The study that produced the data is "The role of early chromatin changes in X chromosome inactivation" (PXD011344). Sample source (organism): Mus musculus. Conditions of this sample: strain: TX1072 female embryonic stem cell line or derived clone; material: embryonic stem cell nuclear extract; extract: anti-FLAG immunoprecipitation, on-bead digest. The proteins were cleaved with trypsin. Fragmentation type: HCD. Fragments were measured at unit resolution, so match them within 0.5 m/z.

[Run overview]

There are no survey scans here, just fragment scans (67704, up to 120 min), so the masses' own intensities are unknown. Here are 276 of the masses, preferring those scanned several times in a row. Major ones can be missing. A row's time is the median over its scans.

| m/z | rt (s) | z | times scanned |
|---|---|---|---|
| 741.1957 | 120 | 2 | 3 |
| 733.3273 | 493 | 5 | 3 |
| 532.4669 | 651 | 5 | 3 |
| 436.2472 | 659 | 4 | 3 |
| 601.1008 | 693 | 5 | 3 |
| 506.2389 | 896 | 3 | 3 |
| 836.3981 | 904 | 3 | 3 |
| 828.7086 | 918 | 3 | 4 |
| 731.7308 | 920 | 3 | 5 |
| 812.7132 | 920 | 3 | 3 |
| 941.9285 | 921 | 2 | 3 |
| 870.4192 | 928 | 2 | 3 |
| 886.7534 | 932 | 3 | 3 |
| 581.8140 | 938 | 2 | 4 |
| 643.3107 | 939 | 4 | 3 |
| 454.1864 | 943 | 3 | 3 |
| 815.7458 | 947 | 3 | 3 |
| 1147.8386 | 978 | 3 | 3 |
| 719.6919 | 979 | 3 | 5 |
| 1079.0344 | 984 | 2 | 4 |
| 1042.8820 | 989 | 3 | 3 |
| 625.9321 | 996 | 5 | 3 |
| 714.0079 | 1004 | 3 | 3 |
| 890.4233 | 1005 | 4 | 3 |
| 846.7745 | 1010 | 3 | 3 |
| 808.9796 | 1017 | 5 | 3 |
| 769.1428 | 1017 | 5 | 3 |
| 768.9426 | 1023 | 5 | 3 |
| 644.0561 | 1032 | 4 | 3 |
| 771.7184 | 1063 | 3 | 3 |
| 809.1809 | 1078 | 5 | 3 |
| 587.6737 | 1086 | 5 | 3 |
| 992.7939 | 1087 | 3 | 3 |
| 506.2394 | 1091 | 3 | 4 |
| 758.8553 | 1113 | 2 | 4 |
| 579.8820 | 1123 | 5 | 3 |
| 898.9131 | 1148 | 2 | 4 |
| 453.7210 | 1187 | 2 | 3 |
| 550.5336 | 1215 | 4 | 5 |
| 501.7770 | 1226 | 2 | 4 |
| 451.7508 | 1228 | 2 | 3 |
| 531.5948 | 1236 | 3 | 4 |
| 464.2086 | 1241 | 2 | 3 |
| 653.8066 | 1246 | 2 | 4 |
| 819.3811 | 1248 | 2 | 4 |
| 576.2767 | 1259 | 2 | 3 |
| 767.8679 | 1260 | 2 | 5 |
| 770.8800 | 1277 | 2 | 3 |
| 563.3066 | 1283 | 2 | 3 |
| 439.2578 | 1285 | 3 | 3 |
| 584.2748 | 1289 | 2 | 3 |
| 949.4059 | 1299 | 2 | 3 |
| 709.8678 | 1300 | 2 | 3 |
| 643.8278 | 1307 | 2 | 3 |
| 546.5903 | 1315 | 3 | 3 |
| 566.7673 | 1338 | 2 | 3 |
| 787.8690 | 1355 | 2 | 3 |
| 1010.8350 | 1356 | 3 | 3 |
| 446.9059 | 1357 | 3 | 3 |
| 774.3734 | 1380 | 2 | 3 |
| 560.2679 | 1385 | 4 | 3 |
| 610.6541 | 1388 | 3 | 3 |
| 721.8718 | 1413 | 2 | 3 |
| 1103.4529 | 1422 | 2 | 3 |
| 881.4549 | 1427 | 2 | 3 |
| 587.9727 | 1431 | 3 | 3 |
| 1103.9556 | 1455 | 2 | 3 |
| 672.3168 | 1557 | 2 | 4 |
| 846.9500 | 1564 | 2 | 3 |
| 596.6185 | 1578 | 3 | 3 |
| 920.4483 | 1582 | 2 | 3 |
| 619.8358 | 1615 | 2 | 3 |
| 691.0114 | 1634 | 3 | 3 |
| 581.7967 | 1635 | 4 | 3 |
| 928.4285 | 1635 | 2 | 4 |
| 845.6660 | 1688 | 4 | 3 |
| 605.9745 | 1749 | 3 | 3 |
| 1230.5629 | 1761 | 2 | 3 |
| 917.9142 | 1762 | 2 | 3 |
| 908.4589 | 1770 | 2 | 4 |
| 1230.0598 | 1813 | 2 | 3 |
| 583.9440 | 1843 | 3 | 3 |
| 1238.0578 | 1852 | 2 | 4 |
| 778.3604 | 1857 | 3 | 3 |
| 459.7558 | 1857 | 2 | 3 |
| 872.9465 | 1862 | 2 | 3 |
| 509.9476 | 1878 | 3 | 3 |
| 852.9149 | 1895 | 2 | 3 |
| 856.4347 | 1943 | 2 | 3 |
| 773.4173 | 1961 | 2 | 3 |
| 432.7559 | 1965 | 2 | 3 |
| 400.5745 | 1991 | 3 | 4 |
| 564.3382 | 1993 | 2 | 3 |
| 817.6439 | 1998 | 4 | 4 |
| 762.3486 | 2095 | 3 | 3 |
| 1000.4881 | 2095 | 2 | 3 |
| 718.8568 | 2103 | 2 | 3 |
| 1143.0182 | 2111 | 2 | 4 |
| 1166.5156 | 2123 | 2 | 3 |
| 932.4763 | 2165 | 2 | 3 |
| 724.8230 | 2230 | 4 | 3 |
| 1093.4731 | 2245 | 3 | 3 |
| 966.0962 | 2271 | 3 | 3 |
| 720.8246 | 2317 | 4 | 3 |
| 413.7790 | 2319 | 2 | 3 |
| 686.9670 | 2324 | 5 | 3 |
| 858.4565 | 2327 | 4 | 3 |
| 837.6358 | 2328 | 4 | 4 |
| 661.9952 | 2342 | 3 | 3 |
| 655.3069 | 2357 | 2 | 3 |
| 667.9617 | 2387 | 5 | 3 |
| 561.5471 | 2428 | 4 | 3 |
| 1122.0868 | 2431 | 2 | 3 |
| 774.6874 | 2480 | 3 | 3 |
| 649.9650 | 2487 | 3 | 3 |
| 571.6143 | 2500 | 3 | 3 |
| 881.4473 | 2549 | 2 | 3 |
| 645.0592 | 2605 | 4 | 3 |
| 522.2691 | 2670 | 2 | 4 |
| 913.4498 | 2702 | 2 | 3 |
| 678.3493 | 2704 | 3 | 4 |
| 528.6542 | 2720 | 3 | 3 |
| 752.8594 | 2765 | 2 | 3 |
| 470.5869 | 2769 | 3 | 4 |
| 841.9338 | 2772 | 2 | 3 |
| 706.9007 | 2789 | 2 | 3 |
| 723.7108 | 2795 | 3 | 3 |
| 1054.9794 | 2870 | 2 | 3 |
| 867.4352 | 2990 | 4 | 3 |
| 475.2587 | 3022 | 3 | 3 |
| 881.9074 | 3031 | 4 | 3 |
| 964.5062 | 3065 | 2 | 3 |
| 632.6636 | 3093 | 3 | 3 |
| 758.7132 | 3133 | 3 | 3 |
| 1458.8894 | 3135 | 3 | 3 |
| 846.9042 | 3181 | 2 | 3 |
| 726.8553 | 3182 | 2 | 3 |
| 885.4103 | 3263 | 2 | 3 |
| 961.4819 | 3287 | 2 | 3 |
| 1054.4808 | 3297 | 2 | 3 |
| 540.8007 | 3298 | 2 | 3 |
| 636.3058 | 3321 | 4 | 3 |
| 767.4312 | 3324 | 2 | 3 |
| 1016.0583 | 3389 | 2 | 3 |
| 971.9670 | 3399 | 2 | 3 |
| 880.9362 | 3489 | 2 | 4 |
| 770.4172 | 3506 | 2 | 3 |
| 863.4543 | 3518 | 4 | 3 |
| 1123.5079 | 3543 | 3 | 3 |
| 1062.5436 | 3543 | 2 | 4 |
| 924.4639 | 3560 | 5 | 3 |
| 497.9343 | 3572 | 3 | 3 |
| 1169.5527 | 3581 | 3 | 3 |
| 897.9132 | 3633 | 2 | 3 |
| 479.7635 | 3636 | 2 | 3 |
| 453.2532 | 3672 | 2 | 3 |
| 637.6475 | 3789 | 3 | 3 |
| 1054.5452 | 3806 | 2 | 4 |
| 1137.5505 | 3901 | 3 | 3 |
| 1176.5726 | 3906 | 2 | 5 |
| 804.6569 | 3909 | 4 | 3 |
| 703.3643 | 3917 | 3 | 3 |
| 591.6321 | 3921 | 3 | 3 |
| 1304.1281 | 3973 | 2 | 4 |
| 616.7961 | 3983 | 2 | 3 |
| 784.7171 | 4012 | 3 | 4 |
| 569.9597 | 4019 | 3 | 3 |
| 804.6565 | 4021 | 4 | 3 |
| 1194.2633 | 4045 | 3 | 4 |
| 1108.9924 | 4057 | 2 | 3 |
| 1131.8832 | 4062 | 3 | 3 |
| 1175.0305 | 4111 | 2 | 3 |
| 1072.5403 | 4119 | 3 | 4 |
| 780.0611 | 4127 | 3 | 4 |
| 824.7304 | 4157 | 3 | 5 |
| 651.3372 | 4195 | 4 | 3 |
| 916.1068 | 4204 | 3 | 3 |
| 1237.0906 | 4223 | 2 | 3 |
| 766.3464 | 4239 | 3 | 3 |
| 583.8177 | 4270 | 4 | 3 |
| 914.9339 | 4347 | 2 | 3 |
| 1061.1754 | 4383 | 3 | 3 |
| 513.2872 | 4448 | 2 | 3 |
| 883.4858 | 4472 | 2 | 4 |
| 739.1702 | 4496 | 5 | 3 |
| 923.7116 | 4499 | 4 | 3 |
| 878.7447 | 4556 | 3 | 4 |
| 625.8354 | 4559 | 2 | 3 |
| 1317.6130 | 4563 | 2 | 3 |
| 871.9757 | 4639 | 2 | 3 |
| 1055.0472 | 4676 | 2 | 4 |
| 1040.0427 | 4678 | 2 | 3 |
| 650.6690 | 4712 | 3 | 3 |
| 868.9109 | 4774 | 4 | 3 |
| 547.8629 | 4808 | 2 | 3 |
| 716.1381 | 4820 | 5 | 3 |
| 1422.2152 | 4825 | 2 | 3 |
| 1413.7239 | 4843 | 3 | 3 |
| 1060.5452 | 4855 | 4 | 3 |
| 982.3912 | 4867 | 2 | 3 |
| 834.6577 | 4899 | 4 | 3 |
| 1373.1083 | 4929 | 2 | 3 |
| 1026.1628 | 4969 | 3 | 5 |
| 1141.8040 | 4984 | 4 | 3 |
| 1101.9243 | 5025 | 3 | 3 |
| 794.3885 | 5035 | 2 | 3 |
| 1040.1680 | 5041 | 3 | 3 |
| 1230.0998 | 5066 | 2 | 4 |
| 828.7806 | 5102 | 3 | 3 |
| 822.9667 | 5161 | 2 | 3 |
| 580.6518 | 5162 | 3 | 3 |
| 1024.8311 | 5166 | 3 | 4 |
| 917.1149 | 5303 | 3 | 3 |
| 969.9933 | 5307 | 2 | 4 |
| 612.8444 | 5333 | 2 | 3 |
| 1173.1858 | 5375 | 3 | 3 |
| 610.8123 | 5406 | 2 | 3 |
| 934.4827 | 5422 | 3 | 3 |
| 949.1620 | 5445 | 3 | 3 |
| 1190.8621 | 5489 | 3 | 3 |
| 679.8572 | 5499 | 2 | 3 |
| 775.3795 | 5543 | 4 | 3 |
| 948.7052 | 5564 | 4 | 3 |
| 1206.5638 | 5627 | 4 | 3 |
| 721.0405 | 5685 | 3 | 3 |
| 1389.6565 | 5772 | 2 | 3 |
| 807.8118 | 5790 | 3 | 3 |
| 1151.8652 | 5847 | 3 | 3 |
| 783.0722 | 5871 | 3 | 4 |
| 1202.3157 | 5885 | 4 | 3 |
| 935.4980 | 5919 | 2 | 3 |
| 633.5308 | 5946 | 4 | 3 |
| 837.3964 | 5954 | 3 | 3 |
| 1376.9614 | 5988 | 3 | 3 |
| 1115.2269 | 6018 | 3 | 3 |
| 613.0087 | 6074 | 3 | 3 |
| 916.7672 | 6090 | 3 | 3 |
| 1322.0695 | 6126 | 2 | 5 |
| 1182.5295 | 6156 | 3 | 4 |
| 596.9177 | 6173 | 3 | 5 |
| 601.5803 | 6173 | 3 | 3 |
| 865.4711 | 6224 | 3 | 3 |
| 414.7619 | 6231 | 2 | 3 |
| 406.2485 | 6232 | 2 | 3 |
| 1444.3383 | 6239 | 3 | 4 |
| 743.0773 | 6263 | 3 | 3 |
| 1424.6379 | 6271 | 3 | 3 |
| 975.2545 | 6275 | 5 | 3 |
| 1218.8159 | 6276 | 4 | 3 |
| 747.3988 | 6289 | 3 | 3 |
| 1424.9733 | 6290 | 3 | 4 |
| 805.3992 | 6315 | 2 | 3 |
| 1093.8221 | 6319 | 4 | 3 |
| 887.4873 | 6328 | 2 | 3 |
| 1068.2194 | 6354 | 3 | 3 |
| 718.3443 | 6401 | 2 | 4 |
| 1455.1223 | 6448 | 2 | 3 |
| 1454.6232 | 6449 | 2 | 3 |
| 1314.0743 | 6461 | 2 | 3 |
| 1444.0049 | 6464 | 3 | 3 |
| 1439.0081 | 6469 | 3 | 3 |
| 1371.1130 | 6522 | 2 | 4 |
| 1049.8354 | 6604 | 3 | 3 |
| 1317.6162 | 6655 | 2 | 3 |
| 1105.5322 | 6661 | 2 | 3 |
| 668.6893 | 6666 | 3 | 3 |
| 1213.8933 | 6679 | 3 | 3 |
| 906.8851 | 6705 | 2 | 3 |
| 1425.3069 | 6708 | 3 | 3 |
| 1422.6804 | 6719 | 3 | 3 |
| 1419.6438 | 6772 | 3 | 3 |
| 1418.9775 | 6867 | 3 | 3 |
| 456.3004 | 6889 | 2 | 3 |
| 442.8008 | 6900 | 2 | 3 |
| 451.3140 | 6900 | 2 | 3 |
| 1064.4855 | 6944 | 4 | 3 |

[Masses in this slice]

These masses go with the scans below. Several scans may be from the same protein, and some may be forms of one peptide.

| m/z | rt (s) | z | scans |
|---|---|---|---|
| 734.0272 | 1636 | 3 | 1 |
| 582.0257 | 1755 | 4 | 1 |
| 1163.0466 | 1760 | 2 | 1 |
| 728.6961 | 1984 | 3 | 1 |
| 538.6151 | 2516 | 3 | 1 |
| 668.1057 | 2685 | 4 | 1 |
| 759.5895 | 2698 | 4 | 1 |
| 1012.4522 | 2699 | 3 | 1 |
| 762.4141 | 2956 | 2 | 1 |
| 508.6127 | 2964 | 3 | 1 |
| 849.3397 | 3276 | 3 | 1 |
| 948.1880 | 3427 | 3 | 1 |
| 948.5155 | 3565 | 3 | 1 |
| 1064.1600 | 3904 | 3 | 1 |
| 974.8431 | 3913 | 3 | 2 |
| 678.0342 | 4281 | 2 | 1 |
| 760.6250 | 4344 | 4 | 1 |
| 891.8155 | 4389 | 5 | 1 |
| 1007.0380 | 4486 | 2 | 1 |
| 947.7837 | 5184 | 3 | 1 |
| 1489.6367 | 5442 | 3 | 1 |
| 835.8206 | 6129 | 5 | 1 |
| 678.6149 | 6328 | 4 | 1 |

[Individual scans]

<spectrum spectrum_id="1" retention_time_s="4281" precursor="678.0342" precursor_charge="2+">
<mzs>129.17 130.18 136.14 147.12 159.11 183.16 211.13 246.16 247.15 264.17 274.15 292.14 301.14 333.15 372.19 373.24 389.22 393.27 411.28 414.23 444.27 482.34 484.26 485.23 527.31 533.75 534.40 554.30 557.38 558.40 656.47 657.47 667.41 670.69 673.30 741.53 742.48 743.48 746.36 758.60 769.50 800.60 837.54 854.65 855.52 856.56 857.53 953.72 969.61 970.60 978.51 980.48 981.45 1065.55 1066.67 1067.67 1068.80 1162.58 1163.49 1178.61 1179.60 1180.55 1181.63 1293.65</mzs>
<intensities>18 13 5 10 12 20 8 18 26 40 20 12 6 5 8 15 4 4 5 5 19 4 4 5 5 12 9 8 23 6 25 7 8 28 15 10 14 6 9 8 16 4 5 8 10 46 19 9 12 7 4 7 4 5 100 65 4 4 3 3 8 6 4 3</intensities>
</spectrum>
Assignment: no confident match

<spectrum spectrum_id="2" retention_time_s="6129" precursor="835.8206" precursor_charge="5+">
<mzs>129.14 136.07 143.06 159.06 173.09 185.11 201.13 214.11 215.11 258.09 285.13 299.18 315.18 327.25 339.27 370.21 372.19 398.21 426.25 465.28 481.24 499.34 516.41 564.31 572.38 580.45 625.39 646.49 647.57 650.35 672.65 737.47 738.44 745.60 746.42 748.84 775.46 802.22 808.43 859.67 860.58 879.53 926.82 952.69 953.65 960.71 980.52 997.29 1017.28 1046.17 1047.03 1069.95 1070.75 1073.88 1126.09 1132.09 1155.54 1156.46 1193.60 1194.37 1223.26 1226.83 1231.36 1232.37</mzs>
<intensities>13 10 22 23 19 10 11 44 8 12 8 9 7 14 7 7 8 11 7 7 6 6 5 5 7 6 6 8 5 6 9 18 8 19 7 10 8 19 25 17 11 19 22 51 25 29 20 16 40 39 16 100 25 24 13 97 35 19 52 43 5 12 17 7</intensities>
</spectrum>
Assignment: AAALATVNAWAEQTGMKEWLEGEDLSEELKKENPFLR
Est. probability: 99%
From: Cytoskeleton-associated protein 5 (Ckap5, A2AGT5)
Explained peaks: 143.06 = b2, 159.06 = immonium W, 214.11 = b3, 299.18 = a4, 327.25 = b4, 370.21 = a5, 398.21 = b5, 481.24 = b6-H2O, 499.34 = b6, 516.41 = y8^2, 580.45 = b7-H2O, 646.49 = y5, 745.60 = y12^2, 775.46 = y6, 802.22 = y13^2, 859.67 = y14^2, 926.82 = y23^3, 952.69 = y16^2, 1017.28 = y17^2, 1046.17 = y26^3, 1069.95 = y27^3, 1073.88 = y18^2, 1155.54 = y29^3, 1193.60 = y30^3, 1231.36 = y20^2

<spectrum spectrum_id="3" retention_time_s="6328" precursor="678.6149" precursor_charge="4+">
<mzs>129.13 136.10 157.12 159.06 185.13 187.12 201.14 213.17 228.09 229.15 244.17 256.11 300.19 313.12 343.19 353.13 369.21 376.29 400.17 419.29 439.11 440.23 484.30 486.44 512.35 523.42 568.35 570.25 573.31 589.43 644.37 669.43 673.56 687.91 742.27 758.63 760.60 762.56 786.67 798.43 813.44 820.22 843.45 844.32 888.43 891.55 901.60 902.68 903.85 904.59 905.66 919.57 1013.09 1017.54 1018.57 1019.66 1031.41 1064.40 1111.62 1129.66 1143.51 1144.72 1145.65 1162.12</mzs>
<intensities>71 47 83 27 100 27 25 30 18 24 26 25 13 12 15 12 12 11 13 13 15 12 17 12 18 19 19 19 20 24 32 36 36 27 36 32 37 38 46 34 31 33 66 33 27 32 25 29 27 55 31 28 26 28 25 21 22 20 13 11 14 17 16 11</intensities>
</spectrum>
Assignment: ALAVMVDHLESEKDGVISCLDLILK
Est. probability: 99%
From: Cytoskeleton-associated protein 5 (Ckap5, A2AGT5)
Explained peaks: 129.13 = y1-H2O, 157.12 = a2, 185.13 = b2, 187.12 = y3^2, 228.09 = a3, 256.11 = b3, 419.29 = b8^2, 486.44 = y4, 786.67 = y21^3, 798.43 = b15^2, 843.45 = y23^3, 904.59 = y8 or b17^2, 1017.54 = y9, 1064.40 = y19^2

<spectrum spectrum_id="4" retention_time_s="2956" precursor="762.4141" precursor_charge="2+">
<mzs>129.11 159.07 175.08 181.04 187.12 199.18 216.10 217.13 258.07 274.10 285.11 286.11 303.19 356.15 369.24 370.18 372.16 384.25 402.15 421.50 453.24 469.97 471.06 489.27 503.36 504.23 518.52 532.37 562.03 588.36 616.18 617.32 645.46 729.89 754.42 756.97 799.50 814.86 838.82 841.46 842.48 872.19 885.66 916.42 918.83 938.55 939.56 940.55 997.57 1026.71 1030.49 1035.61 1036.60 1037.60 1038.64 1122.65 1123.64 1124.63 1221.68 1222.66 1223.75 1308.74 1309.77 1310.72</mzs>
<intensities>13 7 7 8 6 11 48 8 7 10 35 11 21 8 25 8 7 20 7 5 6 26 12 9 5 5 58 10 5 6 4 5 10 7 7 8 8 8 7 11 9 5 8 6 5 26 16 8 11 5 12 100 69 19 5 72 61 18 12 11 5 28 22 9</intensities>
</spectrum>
Assignment: SQSVSPPPVLYPPR
Est. probability: 99%
From: DENN domain-containing protein 2B (Dennd2b, Q924W7)
Explained peaks: 175.08 = y1, 199.18 = b2-NH3, 216.10 = b2, 285.11 = b3-H2O, 303.19 = b3, 369.24 = y3, 370.18 = y3+i, 384.25 = b4-H2O, 402.15 = b4, 421.50 = y7^2, 469.97 = y8^2, 489.27 = b5, 518.52 = y9^2, 532.37 = y4, 562.03 = y10^2, 645.46 = y5, 841.46 = y7, 938.55 = y8, 939.56 = y8+i, 1035.61 = y9, 1036.60 = y9+i, 1122.65 = y10, 1123.64 = y10+i, 1221.68 = y11, 1222.66 = y11+i, 1308.74 = y12, 1309.77 = y12+i

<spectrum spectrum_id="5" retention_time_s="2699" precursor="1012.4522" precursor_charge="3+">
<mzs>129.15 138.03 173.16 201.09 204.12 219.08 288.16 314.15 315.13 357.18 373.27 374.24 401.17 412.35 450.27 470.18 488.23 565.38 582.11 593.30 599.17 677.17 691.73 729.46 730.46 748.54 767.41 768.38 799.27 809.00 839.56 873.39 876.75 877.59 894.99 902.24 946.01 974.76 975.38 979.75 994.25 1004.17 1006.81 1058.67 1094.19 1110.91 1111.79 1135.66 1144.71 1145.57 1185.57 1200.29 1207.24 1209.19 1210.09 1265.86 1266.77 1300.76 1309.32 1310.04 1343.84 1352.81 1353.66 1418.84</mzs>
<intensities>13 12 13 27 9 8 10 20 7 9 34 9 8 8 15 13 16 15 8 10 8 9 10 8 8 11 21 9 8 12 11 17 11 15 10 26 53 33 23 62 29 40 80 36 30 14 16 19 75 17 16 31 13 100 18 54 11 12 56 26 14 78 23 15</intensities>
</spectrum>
Assignment: LSMSSLETASLRDENSESESDSDDRFK
Est. probability: 90%
From: DENN domain-containing protein 2B (Dennd2b, Q924W7)
Explained peaks: 129.15 = y1-H2O, 173.16 = a2, 201.09 = b2, 314.15 = b3-H2O, 401.17 = b4-H2O, 450.27 = y3, 488.23 = b5-H2O, 565.38 = y4, 593.30 = y10^2, 677.17 = y17^3, 748.54 = b7, 767.41 = y6, 768.38 = y6+i, 809.00 = b15-H2O^2, 873.39 = y23^3, 902.24 = y24^3 or b9-H2O, 946.01 = y25^3, 974.76 = y26^3, 1006.81 = precursor-H2O^3, 1058.67 = y18^2, 1094.19 = y19^2, 1144.71 = y20^2, 1185.57 = y10, 1209.19 = y21^2, 1265.86 = y22^2, 1309.32 = y23^2, 1352.81 = y24^2

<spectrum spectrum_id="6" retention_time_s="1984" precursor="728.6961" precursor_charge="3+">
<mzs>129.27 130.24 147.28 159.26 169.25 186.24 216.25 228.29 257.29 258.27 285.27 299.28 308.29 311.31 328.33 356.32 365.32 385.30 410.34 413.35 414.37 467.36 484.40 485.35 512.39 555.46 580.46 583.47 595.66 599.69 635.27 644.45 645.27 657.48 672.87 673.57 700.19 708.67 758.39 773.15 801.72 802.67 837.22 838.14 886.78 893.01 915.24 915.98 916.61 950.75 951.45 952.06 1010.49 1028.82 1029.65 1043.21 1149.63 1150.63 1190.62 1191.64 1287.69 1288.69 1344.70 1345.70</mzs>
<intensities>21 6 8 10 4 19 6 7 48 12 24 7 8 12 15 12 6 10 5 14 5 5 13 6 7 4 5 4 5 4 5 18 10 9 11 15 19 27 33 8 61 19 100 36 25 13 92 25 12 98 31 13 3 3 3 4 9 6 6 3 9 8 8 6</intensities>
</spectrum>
Assignment: AGGVAGVAGEAGPPLDREGSASMK
Est. probability: 99%
From: DENN domain-containing protein 2B (Dennd2b, Q924W7)
Explained peaks: 129.27 = b2, 147.28 = y1, 186.24 = b3, 285.27 = b4, 328.33 = a5, 356.32 = b5, 365.32 = y3, 385.30 = a6 or b10^2, 413.35 = b6, 414.37 = b6+i, 484.40 = a7, 512.39 = b7, 555.46 = a8, 580.46 = y6, 583.47 = b8, 644.45 = y12^2, 672.87 = y13^2, 708.67 = y14^2, 773.15 = y15^2, 801.72 = y16^2, 837.22 = y17^2, 886.78 = y18^2, 915.24 = y19^2, 950.75 = y20^2, 1028.82 = y22^2, 1190.62 = y11, 1191.64 = y11+i, 1287.69 = y12, 1288.69 = y12+i, 1344.70 = y13, 1345.70 = y13+i

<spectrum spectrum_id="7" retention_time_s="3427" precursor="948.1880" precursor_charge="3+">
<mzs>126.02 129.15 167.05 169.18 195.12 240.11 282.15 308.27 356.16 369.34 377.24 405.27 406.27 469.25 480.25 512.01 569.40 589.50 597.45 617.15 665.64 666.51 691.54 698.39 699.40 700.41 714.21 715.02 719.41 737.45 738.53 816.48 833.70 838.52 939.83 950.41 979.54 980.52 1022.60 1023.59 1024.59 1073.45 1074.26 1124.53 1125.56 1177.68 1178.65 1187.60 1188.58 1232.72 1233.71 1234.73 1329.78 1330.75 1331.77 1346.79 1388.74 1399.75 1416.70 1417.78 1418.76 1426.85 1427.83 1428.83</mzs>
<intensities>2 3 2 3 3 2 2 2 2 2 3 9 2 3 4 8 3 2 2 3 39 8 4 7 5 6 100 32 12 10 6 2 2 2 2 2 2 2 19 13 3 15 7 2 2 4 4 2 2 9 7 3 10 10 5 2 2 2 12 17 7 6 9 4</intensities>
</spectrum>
Assignment: TKPSNGLPPSPTPAAPPPLPSTPAPPVTR
Est. probability: 90%
From: DENN domain-containing protein 2B (Dennd2b, Q924W7)
Explained peaks: 369.34 = y7^2, 512.01 = y10^2, 569.40 = y5, 665.64 = y13^2, 698.39 = b7, 714.21 = y14^2, 719.41 = y7-H2O, 737.45 = y7, 833.70 = y17^2, 838.52 = y8, 979.54 = b10, 980.52 = b10+i, 1022.60 = y10, 1023.59 = y10+i, 1073.45 = y22^2, 1177.68 = b12, 1232.72 = y12, 1233.71 = y12+i, 1329.78 = y13, 1330.75 = y13+i, 1399.75 = b15-NH3, 1416.70 = b15, 1426.85 = y14

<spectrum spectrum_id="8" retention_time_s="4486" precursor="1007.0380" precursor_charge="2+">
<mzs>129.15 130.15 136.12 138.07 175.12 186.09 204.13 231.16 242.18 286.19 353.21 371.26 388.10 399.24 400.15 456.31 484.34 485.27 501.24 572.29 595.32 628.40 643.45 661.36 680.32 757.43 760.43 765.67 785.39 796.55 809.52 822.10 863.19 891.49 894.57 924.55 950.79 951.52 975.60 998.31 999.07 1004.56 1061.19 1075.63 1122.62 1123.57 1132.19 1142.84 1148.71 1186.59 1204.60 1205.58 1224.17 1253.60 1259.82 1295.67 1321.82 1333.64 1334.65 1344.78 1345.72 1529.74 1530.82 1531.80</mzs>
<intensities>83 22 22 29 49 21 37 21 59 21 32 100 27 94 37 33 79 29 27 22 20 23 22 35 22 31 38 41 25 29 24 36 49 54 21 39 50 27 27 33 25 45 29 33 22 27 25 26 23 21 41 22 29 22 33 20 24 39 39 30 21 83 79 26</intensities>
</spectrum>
Assignment: LKELPVEEALMVNLGSDR
Est. probability: 99%
From: DENN domain-containing protein 2B (Dennd2b, Q924W7)
Explained peaks: 175.12 = y1, 242.18 = b2, 353.21 = b3-H2O, 371.26 = b3, 456.31 = a4, 484.34 = b4, 485.27 = b4+i, 661.36 = y6, 680.32 = b6, 760.43 = y7, 765.67 = y14^2, 809.52 = b7, 822.10 = y15^2, 891.49 = y8, 950.79 = y17^2, 998.31 = precursor-H2O^2, 1004.56 = y9, 1075.63 = y10, 1122.62 = b10, 1186.59 = y11-H2O, 1204.60 = y11, 1205.58 = y11+i, 1253.60 = b11, 1333.64 = y12, 1529.74 = y14, 1530.82 = y14+i

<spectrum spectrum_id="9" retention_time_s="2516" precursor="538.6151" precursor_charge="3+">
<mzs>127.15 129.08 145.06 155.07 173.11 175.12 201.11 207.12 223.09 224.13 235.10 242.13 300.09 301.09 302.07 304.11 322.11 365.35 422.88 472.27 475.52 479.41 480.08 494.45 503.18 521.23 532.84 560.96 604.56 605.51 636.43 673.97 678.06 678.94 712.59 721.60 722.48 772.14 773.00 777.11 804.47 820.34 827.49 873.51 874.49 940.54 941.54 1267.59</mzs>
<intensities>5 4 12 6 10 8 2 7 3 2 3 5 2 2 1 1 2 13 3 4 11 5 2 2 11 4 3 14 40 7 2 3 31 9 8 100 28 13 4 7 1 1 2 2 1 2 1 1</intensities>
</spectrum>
Assignment: ATSFSYLDRTPSLR
Est. probability: 99%
From: DENN domain-containing protein 2B (Dennd2b, Q924W7)
Explained peaks: 145.06 = a2, 155.07 = b2-H2O, 173.11 = b2, 175.12 = y1, 242.13 = b3-H2O, 365.35 = y6^2, 422.88 = y7^2, 472.27 = y4, 475.52 = y12-H2O^3, 479.41 = y8^2, 494.45 = b5, 521.23 = b9^2, 532.84 = precursor-H2O^3, 560.96 = y9^2, 604.56 = y10^2, 678.06 = y11^2, 712.59 = y12-H2O^2 or y6-NH3, 721.60 = y12^2, 772.14 = y13^2, 827.49 = y7-NH3

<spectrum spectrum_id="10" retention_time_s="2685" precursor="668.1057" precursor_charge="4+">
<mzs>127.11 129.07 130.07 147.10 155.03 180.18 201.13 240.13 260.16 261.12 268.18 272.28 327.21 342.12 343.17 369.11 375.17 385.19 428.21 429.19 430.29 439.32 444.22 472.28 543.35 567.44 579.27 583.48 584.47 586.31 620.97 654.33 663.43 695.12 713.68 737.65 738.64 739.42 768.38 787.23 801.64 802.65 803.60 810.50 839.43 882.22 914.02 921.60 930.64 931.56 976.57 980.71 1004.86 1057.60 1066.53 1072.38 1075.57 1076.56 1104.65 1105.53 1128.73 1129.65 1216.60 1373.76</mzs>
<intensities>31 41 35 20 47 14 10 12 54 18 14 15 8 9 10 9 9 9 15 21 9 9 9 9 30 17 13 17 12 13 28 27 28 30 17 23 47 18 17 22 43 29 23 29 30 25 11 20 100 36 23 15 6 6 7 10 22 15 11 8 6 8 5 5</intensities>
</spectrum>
Assignment: GPLTDVKVPSAESGGGLQSSAVKEDLK
Est. probability: 99%
From: MICOS complex subunit Mic25 (Chchd6, Q91VN4)
Explained peaks: 127.11 = a2, 129.07 = y1-H2O, 147.10 = y1, 155.03 = b2, 240.13 = a3, 260.16 = y2, 268.18 = b3, 369.11 = b4, 375.17 = y3, 583.48 = b6, 620.97 = y19^3, 695.12 = y14^2, 738.64 = y15^2, 801.64 = y24^3, 810.50 = b8, 882.22 = y18^2 or b19-H2O^2, 921.60 = y19-H2O^2, 930.64 = y19^2, 976.57 = y9, 1104.65 = y10, 1105.53 = y10+i

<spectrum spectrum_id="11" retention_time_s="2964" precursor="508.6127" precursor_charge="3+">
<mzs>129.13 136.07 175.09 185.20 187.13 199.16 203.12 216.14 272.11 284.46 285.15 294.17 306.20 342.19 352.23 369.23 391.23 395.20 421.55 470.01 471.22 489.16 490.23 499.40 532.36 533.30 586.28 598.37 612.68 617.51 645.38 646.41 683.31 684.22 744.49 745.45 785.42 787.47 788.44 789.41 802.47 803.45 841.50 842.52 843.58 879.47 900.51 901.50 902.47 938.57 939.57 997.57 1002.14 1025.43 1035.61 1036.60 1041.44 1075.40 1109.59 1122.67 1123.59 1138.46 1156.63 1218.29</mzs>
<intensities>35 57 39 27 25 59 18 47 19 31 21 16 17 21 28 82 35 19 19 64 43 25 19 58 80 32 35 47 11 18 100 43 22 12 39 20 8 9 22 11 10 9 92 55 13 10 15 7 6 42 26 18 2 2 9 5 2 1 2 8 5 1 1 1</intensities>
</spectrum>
Same neutral mass as scan 4, in a different charge state and at about the same time. Shared peaks include that scan's y4, y5, y7, y7^2, y8, y8^2, y9 and y10.
Assignment: SQSVSPPPVLYPPR
Est. probability: 99%
From: DENN domain-containing protein 2B (Dennd2b, Q924W7)
Explained peaks: 136.07 = immonium Y, 175.09 = y1, 185.20 = y3^2, 216.14 = b2, 272.11 = y2, 285.15 = b3-H2O, 342.19 = b7^2, 352.23 = y3-NH3, 369.23 = y3, 421.55 = y7^2, 470.01 = y8^2, 489.16 = b5, 532.36 = y4, 533.30 = y4+i, 586.28 = b6, 645.38 = y5, 646.41 = y5+i, 683.31 = b7, 684.22 = b7+i, 744.49 = y6, 745.45 = y6+i, 841.50 = y7, 842.52 = y7+i, 879.47 = b9, 938.57 = y8, 939.57 = y8+i, 1035.61 = y9, 1036.60 = y9+i, 1122.67 = y10, 1123.59 = y10+i

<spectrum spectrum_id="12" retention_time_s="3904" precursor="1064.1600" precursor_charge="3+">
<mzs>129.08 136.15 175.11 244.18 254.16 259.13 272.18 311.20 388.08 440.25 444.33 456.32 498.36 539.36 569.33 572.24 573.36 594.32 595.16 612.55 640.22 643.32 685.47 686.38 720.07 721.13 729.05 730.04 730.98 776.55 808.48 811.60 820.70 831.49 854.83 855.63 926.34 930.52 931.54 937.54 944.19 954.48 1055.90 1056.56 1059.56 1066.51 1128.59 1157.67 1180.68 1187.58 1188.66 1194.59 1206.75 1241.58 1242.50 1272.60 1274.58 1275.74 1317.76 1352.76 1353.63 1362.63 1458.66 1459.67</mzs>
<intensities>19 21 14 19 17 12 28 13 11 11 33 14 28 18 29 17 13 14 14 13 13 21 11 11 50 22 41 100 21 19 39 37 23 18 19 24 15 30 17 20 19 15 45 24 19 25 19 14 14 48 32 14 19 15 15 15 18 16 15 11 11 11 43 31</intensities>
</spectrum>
Assignment: KSFEFEDASSLQSLYPSSPTENGTESQPK
Est. probability: 90%
From: DENN domain-containing protein 2B (Dennd2b, Q924W7)
Explained peaks: 129.08 = y1-H2O, 136.15 = immonium Y, 244.18 = y2, 594.32 = y11^2, 685.47 = b12^2, 729.05 = b13^2, 730.04 = y14^2, 776.55 = b14-H2O^2, 811.60 = y15^2, 954.48 = b8, 1128.59 = b10, 1187.58 = y11, 1188.66 = y11+i, 1241.58 = b11, 1242.50 = b11+i, 1274.58 = y12, 1275.74 = y12+i, 1458.66 = y14, 1459.67 = y14+i

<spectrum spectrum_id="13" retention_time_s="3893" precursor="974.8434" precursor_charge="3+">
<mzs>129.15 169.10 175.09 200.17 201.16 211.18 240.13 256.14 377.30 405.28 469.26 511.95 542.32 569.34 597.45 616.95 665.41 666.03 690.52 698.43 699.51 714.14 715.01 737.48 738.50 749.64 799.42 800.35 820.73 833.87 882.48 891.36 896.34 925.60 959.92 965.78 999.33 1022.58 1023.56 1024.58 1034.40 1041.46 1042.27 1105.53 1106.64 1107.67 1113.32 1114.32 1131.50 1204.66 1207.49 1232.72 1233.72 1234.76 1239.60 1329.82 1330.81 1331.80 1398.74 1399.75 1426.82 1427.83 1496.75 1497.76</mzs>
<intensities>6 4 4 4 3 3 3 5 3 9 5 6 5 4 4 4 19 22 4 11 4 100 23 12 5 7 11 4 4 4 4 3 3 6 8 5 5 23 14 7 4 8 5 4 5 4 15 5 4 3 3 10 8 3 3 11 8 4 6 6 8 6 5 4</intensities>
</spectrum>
Against scan 7, this peptide measures about 79.97 Da heavier. Recurring here: that scan's y7, y10, y10^2, y12, y13, y13^2, y14 and y14^2. Shifted by that mass, divided by the ion's charge: that scan's b15 to 1496.75, y22^2 to 1113.32.
Assignment: TKPSNGLPPS[Phospho]PTPAAPPPLPSTPAPPVTR
Est. probability: 60%
Next best: TKPSNGLPPSPT[Phospho]PAAPPPLPSTPAPPVTR, probability 10%
From: DENN domain-containing protein 2B (Dennd2b, Q924W7), if the peptide is right
Explained peaks, taking the likeliest candidate: 175.09 = y1, 511.95 = y10^2, 569.34 = y5, 616.95 = y12^2, 665.41 = y13^2, 698.43 = b7, 699.51 = b7+i, 714.14 = y14^2, 737.48 = y7, 738.50 = y7+i, 749.64 = y15^2, 925.60 = y9, 1022.58 = y10, 1023.56 = y10+i, 1041.46 = b10-H2O, 1042.27 = b10-H2O+i, 1113.32 = y22^2, 1232.72 = y12, 1233.72 = y12+i, 1239.60 = b12-H2O, 1329.82 = y13, 1330.81 = y13+i, 1398.74 = b15-H3PO4, 1399.75 = b15-H3PO4+i, 1426.82 = y14, 1427.83 = y14+i, 1496.75 = b15

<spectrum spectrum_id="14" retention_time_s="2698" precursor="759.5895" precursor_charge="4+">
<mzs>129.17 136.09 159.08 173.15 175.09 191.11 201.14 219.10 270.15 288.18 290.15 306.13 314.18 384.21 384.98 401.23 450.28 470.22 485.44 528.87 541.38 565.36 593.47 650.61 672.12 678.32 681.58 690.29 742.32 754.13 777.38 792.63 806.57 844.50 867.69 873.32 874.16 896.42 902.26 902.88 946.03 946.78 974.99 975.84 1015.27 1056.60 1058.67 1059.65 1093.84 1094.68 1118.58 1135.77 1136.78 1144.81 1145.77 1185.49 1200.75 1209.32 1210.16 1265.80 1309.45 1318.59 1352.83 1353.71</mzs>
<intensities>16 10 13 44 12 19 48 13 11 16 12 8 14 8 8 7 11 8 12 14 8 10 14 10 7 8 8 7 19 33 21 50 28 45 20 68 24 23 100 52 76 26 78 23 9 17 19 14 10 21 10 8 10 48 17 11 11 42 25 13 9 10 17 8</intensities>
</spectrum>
The same neutral mass as scan 5, in a different charge state and at about the same time. Shared peaks include that scan's y20^2, y21^2, y22^2, y23^2, y23^3, y24^2, y25^3 and y26^3.
Assignment: LSMSSLETASLRDENSESESDSDDRFK
Est. probability: 98%
From: DENN domain-containing protein 2B (Dennd2b, Q924W7)
Explained peaks: 129.17 = y1-H2O, 173.15 = a2, 201.14 = b2, 314.18 = b3-H2O, 384.21 = y6^2, 401.23 = b4-H2O, 450.28 = y3, 485.44 = y8^2, 565.36 = y4, 593.47 = y10^2, 806.57 = y21^3, 844.50 = y22^3, 873.32 = y23^3, 902.26 = y24^3, 946.03 = y25^3, 974.99 = y26^3, 1015.27 = y17^2, 1058.67 = y18^2, 1093.84 = y19^2, 1144.81 = y20^2, 1185.49 = y10, 1209.32 = y21^2, 1265.80 = y22^2, 1309.45 = y23^2, 1352.83 = y24^2

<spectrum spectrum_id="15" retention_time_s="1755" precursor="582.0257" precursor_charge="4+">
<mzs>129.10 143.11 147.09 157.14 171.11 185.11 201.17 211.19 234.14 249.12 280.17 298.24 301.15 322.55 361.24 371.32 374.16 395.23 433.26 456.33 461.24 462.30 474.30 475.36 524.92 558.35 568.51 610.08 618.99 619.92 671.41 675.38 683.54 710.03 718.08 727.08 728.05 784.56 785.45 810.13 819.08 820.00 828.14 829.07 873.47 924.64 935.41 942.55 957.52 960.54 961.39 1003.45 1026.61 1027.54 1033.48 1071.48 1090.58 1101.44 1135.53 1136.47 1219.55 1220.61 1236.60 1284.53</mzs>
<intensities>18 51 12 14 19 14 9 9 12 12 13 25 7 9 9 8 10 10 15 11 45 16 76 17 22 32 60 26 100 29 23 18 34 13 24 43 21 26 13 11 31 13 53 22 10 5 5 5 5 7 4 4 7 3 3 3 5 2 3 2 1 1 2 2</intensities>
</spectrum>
Assignment: SPIYPLSDSETSACRYPSHSK
Est. probability: 98%
From: DENN domain-containing protein 2B (Dennd2b, Q924W7)
Explained peaks: 129.10 = y1-H2O, 147.09 = y1, 157.14 = a2, 185.11 = b2, 234.14 = y2, 280.17 = b3-H2O, 298.24 = b3, 371.32 = y3, 433.26 = a4, 461.24 = b4, 462.30 = b4+i, 524.92 = y9^2, 558.35 = b5, 568.51 = y10^2, 618.99 = y11^2, 671.41 = b6, 683.54 = y12^2, 727.08 = y13^2, 784.56 = y14^2, 819.08 = y15-H2O^2, 828.14 = y15^2, 873.47 = b8, 942.55 = b9-H2O, 960.54 = b9, 961.39 = b9+i, 1135.53 = y10, 1136.47 = y10+i, 1236.60 = y11

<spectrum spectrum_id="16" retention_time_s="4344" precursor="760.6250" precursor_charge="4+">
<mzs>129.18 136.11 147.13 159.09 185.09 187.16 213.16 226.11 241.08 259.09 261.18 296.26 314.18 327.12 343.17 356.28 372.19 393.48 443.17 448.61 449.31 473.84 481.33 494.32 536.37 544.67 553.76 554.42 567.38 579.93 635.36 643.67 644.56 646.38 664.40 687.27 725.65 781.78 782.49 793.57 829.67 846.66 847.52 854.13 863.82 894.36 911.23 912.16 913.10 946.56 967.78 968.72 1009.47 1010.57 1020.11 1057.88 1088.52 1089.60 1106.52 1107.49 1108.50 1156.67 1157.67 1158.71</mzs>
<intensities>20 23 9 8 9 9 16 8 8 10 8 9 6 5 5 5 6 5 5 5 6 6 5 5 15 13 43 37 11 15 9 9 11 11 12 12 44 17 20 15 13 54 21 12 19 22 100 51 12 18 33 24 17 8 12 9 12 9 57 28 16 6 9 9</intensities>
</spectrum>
Assignment: AKGLFEQRVEQYLEELPDTEQSGMNK
Est. probability: 99%
From: DENN domain-containing protein 2B (Dennd2b, Q924W7)
Explained peaks: 129.18 = y1-H2O or b3^2, 136.11 = immonium Y, 147.13 = y1, 261.18 = y2, 449.31 = y4, 536.37 = y5, 553.76 = y10^2, 579.93 = b10^2, 646.38 = b6, 664.40 = y6, 725.65 = b12^2, 793.57 = y7, 846.66 = b14^2, 894.36 = y8, 911.23 = b15^2, 967.78 = b16^2, 1009.47 = y9, 1010.57 = y9+i, 1088.52 = y10-H2O, 1089.60 = y10-H2O+i, 1106.52 = y10, 1107.49 = y10+i, 1158.71 = b10

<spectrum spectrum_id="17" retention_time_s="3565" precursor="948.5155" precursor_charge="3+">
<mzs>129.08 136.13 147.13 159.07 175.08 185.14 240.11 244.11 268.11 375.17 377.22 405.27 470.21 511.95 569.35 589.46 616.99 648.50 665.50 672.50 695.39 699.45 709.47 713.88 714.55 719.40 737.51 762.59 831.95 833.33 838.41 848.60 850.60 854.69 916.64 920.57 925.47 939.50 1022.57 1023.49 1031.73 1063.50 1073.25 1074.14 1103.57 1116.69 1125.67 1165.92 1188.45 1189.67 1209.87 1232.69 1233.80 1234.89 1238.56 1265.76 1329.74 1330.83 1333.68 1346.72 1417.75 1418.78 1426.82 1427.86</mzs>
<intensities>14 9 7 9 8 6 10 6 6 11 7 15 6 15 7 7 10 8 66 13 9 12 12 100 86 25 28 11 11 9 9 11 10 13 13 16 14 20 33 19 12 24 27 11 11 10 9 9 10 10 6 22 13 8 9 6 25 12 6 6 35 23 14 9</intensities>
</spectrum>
Against scan 7, this peptide measures about 0.98 Da heavier. Shared peaks include scan 7's y10, y10^2, y12, y13, y14, y14^2, y17^2 and y22^2.
Assignment: TKPSN[Deamidated]GLPPSPTPAAPPPLPSTPAPPVTR
Est. probability: 90%
From: DENN domain-containing protein 2B (Dennd2b, Q924W7)
Explained peaks: 175.08 = y1, 375.17 = y3, 511.95 = y10^2, 569.35 = y5, 616.99 = y12^2, 665.50 = y13^2 or b14-NH3^2, 699.45 = b7, 709.47 = b15^2, 713.88 = y14^2, 719.40 = y7-H2O, 737.51 = y7, 833.33 = y17^2, 838.41 = y8, 925.47 = y9, 1022.57 = y10, 1023.49 = y10+i, 1073.25 = y22^2, 1232.69 = y12, 1233.80 = y12+i, 1329.74 = y13, 1330.83 = y13+i, 1346.72 = b14, 1417.75 = b15, 1418.78 = b15+i, 1426.82 = y14, 1427.86 = y14+i

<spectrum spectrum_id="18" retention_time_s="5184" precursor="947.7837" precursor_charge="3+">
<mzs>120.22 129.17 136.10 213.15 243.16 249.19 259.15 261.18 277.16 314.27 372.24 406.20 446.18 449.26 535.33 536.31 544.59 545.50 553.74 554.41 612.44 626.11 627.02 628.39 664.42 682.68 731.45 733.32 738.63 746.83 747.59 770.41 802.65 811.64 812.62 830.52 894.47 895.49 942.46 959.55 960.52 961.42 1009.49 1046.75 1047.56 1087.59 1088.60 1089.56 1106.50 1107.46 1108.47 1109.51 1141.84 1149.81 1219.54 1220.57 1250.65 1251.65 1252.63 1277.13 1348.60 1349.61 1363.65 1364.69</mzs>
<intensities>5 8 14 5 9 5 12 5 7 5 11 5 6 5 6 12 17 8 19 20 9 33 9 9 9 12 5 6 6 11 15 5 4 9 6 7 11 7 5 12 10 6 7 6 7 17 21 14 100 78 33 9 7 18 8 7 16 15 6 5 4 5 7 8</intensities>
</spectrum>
Assignment: GLFEQRVEQYLEELPDTEQSGMNK with an M+1 precursor
Est. probability: 80%
Next best: GLFEQRVEQ[Deamidated]YLEELPDTEQSGMNK, probability 10%
From: DENN domain-containing protein 2B (Dennd2b, Q924W7)
Explained peaks, taking the likeliest candidate: 120.22 = immonium F, 129.17 = y1-H2O, 136.10 = immonium Y, 243.16 = y2-H2O, 261.18 = y2, 449.26 = y4, 536.31 = y5, 544.59 = b9^2, 553.74 = y10^2, 626.11 = b10^2, 664.42 = y6, 682.68 = b11^2, 731.45 = b6, 746.83 = b12^2, 811.64 = b13^2, 830.52 = b7, 894.47 = y8, 895.49 = y8+i, 942.46 = b8-NH3, 959.55 = b8, 1009.49 = y9, 1087.59 = b9, 1106.50 = y10, 1107.46 = y10+i, 1219.54 = y11, 1220.57 = y11+i, 1250.65 = b10, 1251.65 = b10+i, 1348.60 = y12, 1363.65 = b11

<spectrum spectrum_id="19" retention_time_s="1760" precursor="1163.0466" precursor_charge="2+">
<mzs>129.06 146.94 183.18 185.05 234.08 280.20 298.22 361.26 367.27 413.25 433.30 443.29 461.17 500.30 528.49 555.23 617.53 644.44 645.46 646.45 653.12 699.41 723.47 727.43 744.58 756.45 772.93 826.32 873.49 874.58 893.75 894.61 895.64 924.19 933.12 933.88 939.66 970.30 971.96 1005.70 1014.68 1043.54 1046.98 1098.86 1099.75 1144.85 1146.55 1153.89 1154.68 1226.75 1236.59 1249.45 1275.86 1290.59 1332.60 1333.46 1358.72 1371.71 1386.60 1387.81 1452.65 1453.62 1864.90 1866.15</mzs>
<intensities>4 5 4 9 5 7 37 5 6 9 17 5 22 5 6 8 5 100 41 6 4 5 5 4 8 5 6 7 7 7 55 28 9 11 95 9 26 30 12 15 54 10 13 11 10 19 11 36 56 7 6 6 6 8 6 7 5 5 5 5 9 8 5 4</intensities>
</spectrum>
The same neutral mass as scan 15, in a different charge state and at about the same time. The peaks in common include that scan's b2, b3, b4, b8, y1, y2 and y11.
Assignment: SPIYPLSDSETSACRYPSHSK
Est. probability: 90%
From: DENN domain-containing protein 2B (Dennd2b, Q924W7)
Explained peaks: 129.06 = y1-H2O, 146.94 = y1, 185.05 = b2, 234.08 = y2, 280.20 = b3-H2O, 298.22 = b3, 433.30 = a4, 443.29 = b4-H2O, 461.17 = b4, 555.23 = y5, 873.49 = b8, 874.58 = y7, 924.19 = y17-H2O^2, 933.12 = y17^2, 1005.70 = y18-H2O^2, 1014.68 = y18^2, 1046.98 = b19^2, 1153.89 = precursor-H2O^2, 1236.59 = y11, 1452.65 = y13, 1453.62 = y13+i, 1864.90 = y17

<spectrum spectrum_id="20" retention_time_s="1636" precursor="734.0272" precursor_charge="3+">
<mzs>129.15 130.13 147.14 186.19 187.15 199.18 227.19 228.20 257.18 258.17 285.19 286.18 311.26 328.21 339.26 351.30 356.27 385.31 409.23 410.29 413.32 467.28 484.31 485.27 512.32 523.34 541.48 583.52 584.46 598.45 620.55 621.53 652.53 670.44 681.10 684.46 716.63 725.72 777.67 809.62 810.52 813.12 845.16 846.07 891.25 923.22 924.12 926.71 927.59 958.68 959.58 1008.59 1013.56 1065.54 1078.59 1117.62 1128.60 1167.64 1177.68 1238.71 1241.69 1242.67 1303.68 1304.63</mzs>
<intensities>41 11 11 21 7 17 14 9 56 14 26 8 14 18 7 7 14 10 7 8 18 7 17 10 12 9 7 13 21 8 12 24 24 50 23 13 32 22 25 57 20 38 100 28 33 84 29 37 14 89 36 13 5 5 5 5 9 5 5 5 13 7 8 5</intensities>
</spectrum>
Relative to scan 6, the neutral mass is about 15.99 Da heavier. The peaks in common include that scan's b2, b3, b4, b5, b6, b7, b8 and y1. Shifted by that mass, divided by the ion's charge: scan 6's y12 to 1303.68, y12^2 to 652.53, y13^2 to 681.10, y14^2 to 716.63, y16^2 to 809.62.
Assignment: AGGVAGVAGEAGPPLDREGSASM[Oxidation]K
Est. probability: 99%
From: DENN domain-containing protein 2B (Dennd2b, Q924W7)
Explained peaks: 129.15 = b2, 147.14 = y1, 186.19 = b3, 285.19 = b4, 339.26 = b5-NH3, 356.27 = b5, 385.31 = a6 or b10^2, 413.32 = b6, 512.32 = b7, 583.52 = b8, 652.53 = y12^2, 681.10 = y13^2, 716.63 = y14^2, 809.62 = y16^2, 845.16 = y17^2, 923.22 = y19^2, 958.68 = y20^2, 1303.68 = y12, 1304.63 = y12+i

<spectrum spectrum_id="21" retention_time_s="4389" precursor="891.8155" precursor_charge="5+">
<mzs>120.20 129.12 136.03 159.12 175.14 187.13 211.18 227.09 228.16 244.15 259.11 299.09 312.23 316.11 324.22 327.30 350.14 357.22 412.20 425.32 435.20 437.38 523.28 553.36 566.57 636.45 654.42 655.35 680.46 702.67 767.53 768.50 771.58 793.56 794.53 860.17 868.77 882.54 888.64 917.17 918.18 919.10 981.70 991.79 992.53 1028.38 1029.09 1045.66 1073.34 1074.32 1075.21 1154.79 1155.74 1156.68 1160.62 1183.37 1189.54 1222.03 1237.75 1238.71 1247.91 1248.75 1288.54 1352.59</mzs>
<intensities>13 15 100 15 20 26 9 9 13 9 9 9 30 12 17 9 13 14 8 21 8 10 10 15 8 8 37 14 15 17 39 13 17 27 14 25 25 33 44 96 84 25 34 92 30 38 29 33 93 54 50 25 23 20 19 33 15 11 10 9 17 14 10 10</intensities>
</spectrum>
Assignment: VKEPLLLPEDDTRDNVFYYGEEGGGEEDQDYDITQLHR
Est. probability: 99%
From: Cadherin-3 (Cdh3, P10287)
Explained peaks: 120.20 = immonium F, 136.03 = immonium Y, 175.14 = y1, 211.18 = b2-NH3, 312.23 = y2, 357.22 = b3, 425.32 = y3, 523.28 = y8^2, 553.36 = y4, 636.45 = y5-H2O, 654.42 = y5, 655.35 = y5+i, 680.46 = b6, 702.67 = y11^2, 767.53 = y6, 768.50 = y6+i, 793.56 = b7, 794.53 = b7+i, 860.17 = y14^2, 882.54 = y7, 917.17 = y16^2, 981.70 = y17^2, 991.79 = b17^2, 1045.66 = y8, 1073.34 = b18^2, 1154.79 = b19^2, 1160.62 = y9, 1183.37 = b20^2, 1189.54 = y30^3, 1237.75 = y21^2, 1247.91 = b21^2, 1288.54 = y10

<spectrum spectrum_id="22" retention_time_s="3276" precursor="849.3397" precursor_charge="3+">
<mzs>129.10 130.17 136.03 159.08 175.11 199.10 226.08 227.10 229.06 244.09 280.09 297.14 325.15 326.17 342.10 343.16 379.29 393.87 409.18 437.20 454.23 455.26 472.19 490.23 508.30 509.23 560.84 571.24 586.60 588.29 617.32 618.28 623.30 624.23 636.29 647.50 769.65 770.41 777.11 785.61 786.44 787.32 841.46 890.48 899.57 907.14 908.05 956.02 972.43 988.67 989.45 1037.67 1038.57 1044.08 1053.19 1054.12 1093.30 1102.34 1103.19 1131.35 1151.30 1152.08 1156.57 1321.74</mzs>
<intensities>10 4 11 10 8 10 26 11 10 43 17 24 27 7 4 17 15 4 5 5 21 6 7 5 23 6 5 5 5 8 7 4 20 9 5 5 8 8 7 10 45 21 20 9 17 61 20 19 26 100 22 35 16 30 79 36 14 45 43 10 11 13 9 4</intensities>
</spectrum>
Assignment: unassigned

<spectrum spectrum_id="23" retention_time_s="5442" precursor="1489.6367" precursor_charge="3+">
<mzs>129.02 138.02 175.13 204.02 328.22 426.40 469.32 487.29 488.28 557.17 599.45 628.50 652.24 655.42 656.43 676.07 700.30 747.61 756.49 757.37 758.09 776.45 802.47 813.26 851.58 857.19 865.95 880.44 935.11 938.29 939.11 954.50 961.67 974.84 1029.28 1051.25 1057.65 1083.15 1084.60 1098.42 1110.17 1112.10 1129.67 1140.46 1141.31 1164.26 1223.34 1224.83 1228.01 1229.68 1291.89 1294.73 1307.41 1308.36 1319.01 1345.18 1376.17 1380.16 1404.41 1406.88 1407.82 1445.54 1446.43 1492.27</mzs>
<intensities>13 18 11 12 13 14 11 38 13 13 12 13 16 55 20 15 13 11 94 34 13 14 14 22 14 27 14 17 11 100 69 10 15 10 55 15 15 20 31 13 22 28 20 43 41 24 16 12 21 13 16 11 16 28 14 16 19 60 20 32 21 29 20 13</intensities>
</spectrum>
Assignment: no peptide assigned

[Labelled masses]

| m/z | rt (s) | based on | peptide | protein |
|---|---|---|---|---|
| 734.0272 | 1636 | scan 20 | AGGVAGVAGEAGPPLDREGSASM[Oxidation]K | Dennd2b |
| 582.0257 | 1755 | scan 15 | SPIYPLSDSETSACRYPSHSK | Dennd2b |
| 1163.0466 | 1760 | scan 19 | SPIYPLSDSETSACRYPSHSK | Dennd2b |
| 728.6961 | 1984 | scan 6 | AGGVAGVAGEAGPPLDREGSASMK | Dennd2b |
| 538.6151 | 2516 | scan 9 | ATSFSYLDRTPSLR | Dennd2b |
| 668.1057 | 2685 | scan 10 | GPLTDVKVPSAESGGGLQSSAVKEDLK | Chchd6 |
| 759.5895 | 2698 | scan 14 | LSMSSLETASLRDENSESESDSDDRFK | Dennd2b |
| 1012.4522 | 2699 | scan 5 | LSMSSLETASLRDENSESESDSDDRFK | Dennd2b |
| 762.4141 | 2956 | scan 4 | SQSVSPPPVLYPPR | Dennd2b |
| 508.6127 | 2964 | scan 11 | SQSVSPPPVLYPPR | Dennd2b |
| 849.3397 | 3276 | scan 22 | no label | - |
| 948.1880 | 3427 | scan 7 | TKPSNGLPPSPTPAAPPPLPSTPAPPVTR | Dennd2b |
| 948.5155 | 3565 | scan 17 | TKPSN[Deamidated]GLPPSPTPAAPPPLPSTPAPPVTR | Dennd2b |
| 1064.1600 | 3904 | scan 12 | KSFEFEDASSLQSLYPSSPTENGTESQPK | Dennd2b |
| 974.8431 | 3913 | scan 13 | TKPSNGLPPS[Phospho]PTPAAPPPLPSTPAPPVTR (uncertain) | Dennd2b, if the peptide is right |
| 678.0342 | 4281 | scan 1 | no label | - |
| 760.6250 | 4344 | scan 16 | AKGLFEQRVEQYLEELPDTEQSGMNK | Dennd2b |
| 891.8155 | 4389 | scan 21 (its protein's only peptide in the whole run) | VKEPLLLPEDDTRDNVFYYGEEGGGEEDQDYDITQLHR | Cdh3 (rests on one peptide) |
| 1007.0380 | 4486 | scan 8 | LKELPVEEALMVNLGSDR | Dennd2b |
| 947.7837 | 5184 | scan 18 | GLFEQRVEQYLEELPDTEQSGMNK with an M+1 precursor (uncertain) | Dennd2b |
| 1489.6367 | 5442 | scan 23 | no label | - |
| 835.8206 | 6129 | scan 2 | AAALATVNAWAEQTGMKEWLEGEDLSEELKKENPFLR | Ckap5 |
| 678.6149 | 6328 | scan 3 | ALAVMVDHLESEKDGVISCLDLILK | Ckap5 |

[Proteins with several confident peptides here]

- Scans 2 and 3: 2 peptides of Cytoskeleton-associated protein 5 (Ckap5, A2AGT5). These scans cover residues 959-995 and 1223-1247 of its 2032 residues.
- Scans 4, 5, 6, 7, 8, 9, 11, 12, 14, 15, 16, 17, 18, 19 and 20: 10 peptides of DENN domain-containing protein 2B (Dennd2b, Q924W7). These scans cover residues 28-62, 95-108, 335-358, 401-429, 445-473, 633-659, 956-973 and 1093-1118 of its 1134 residues. Scan 13 may belong here too.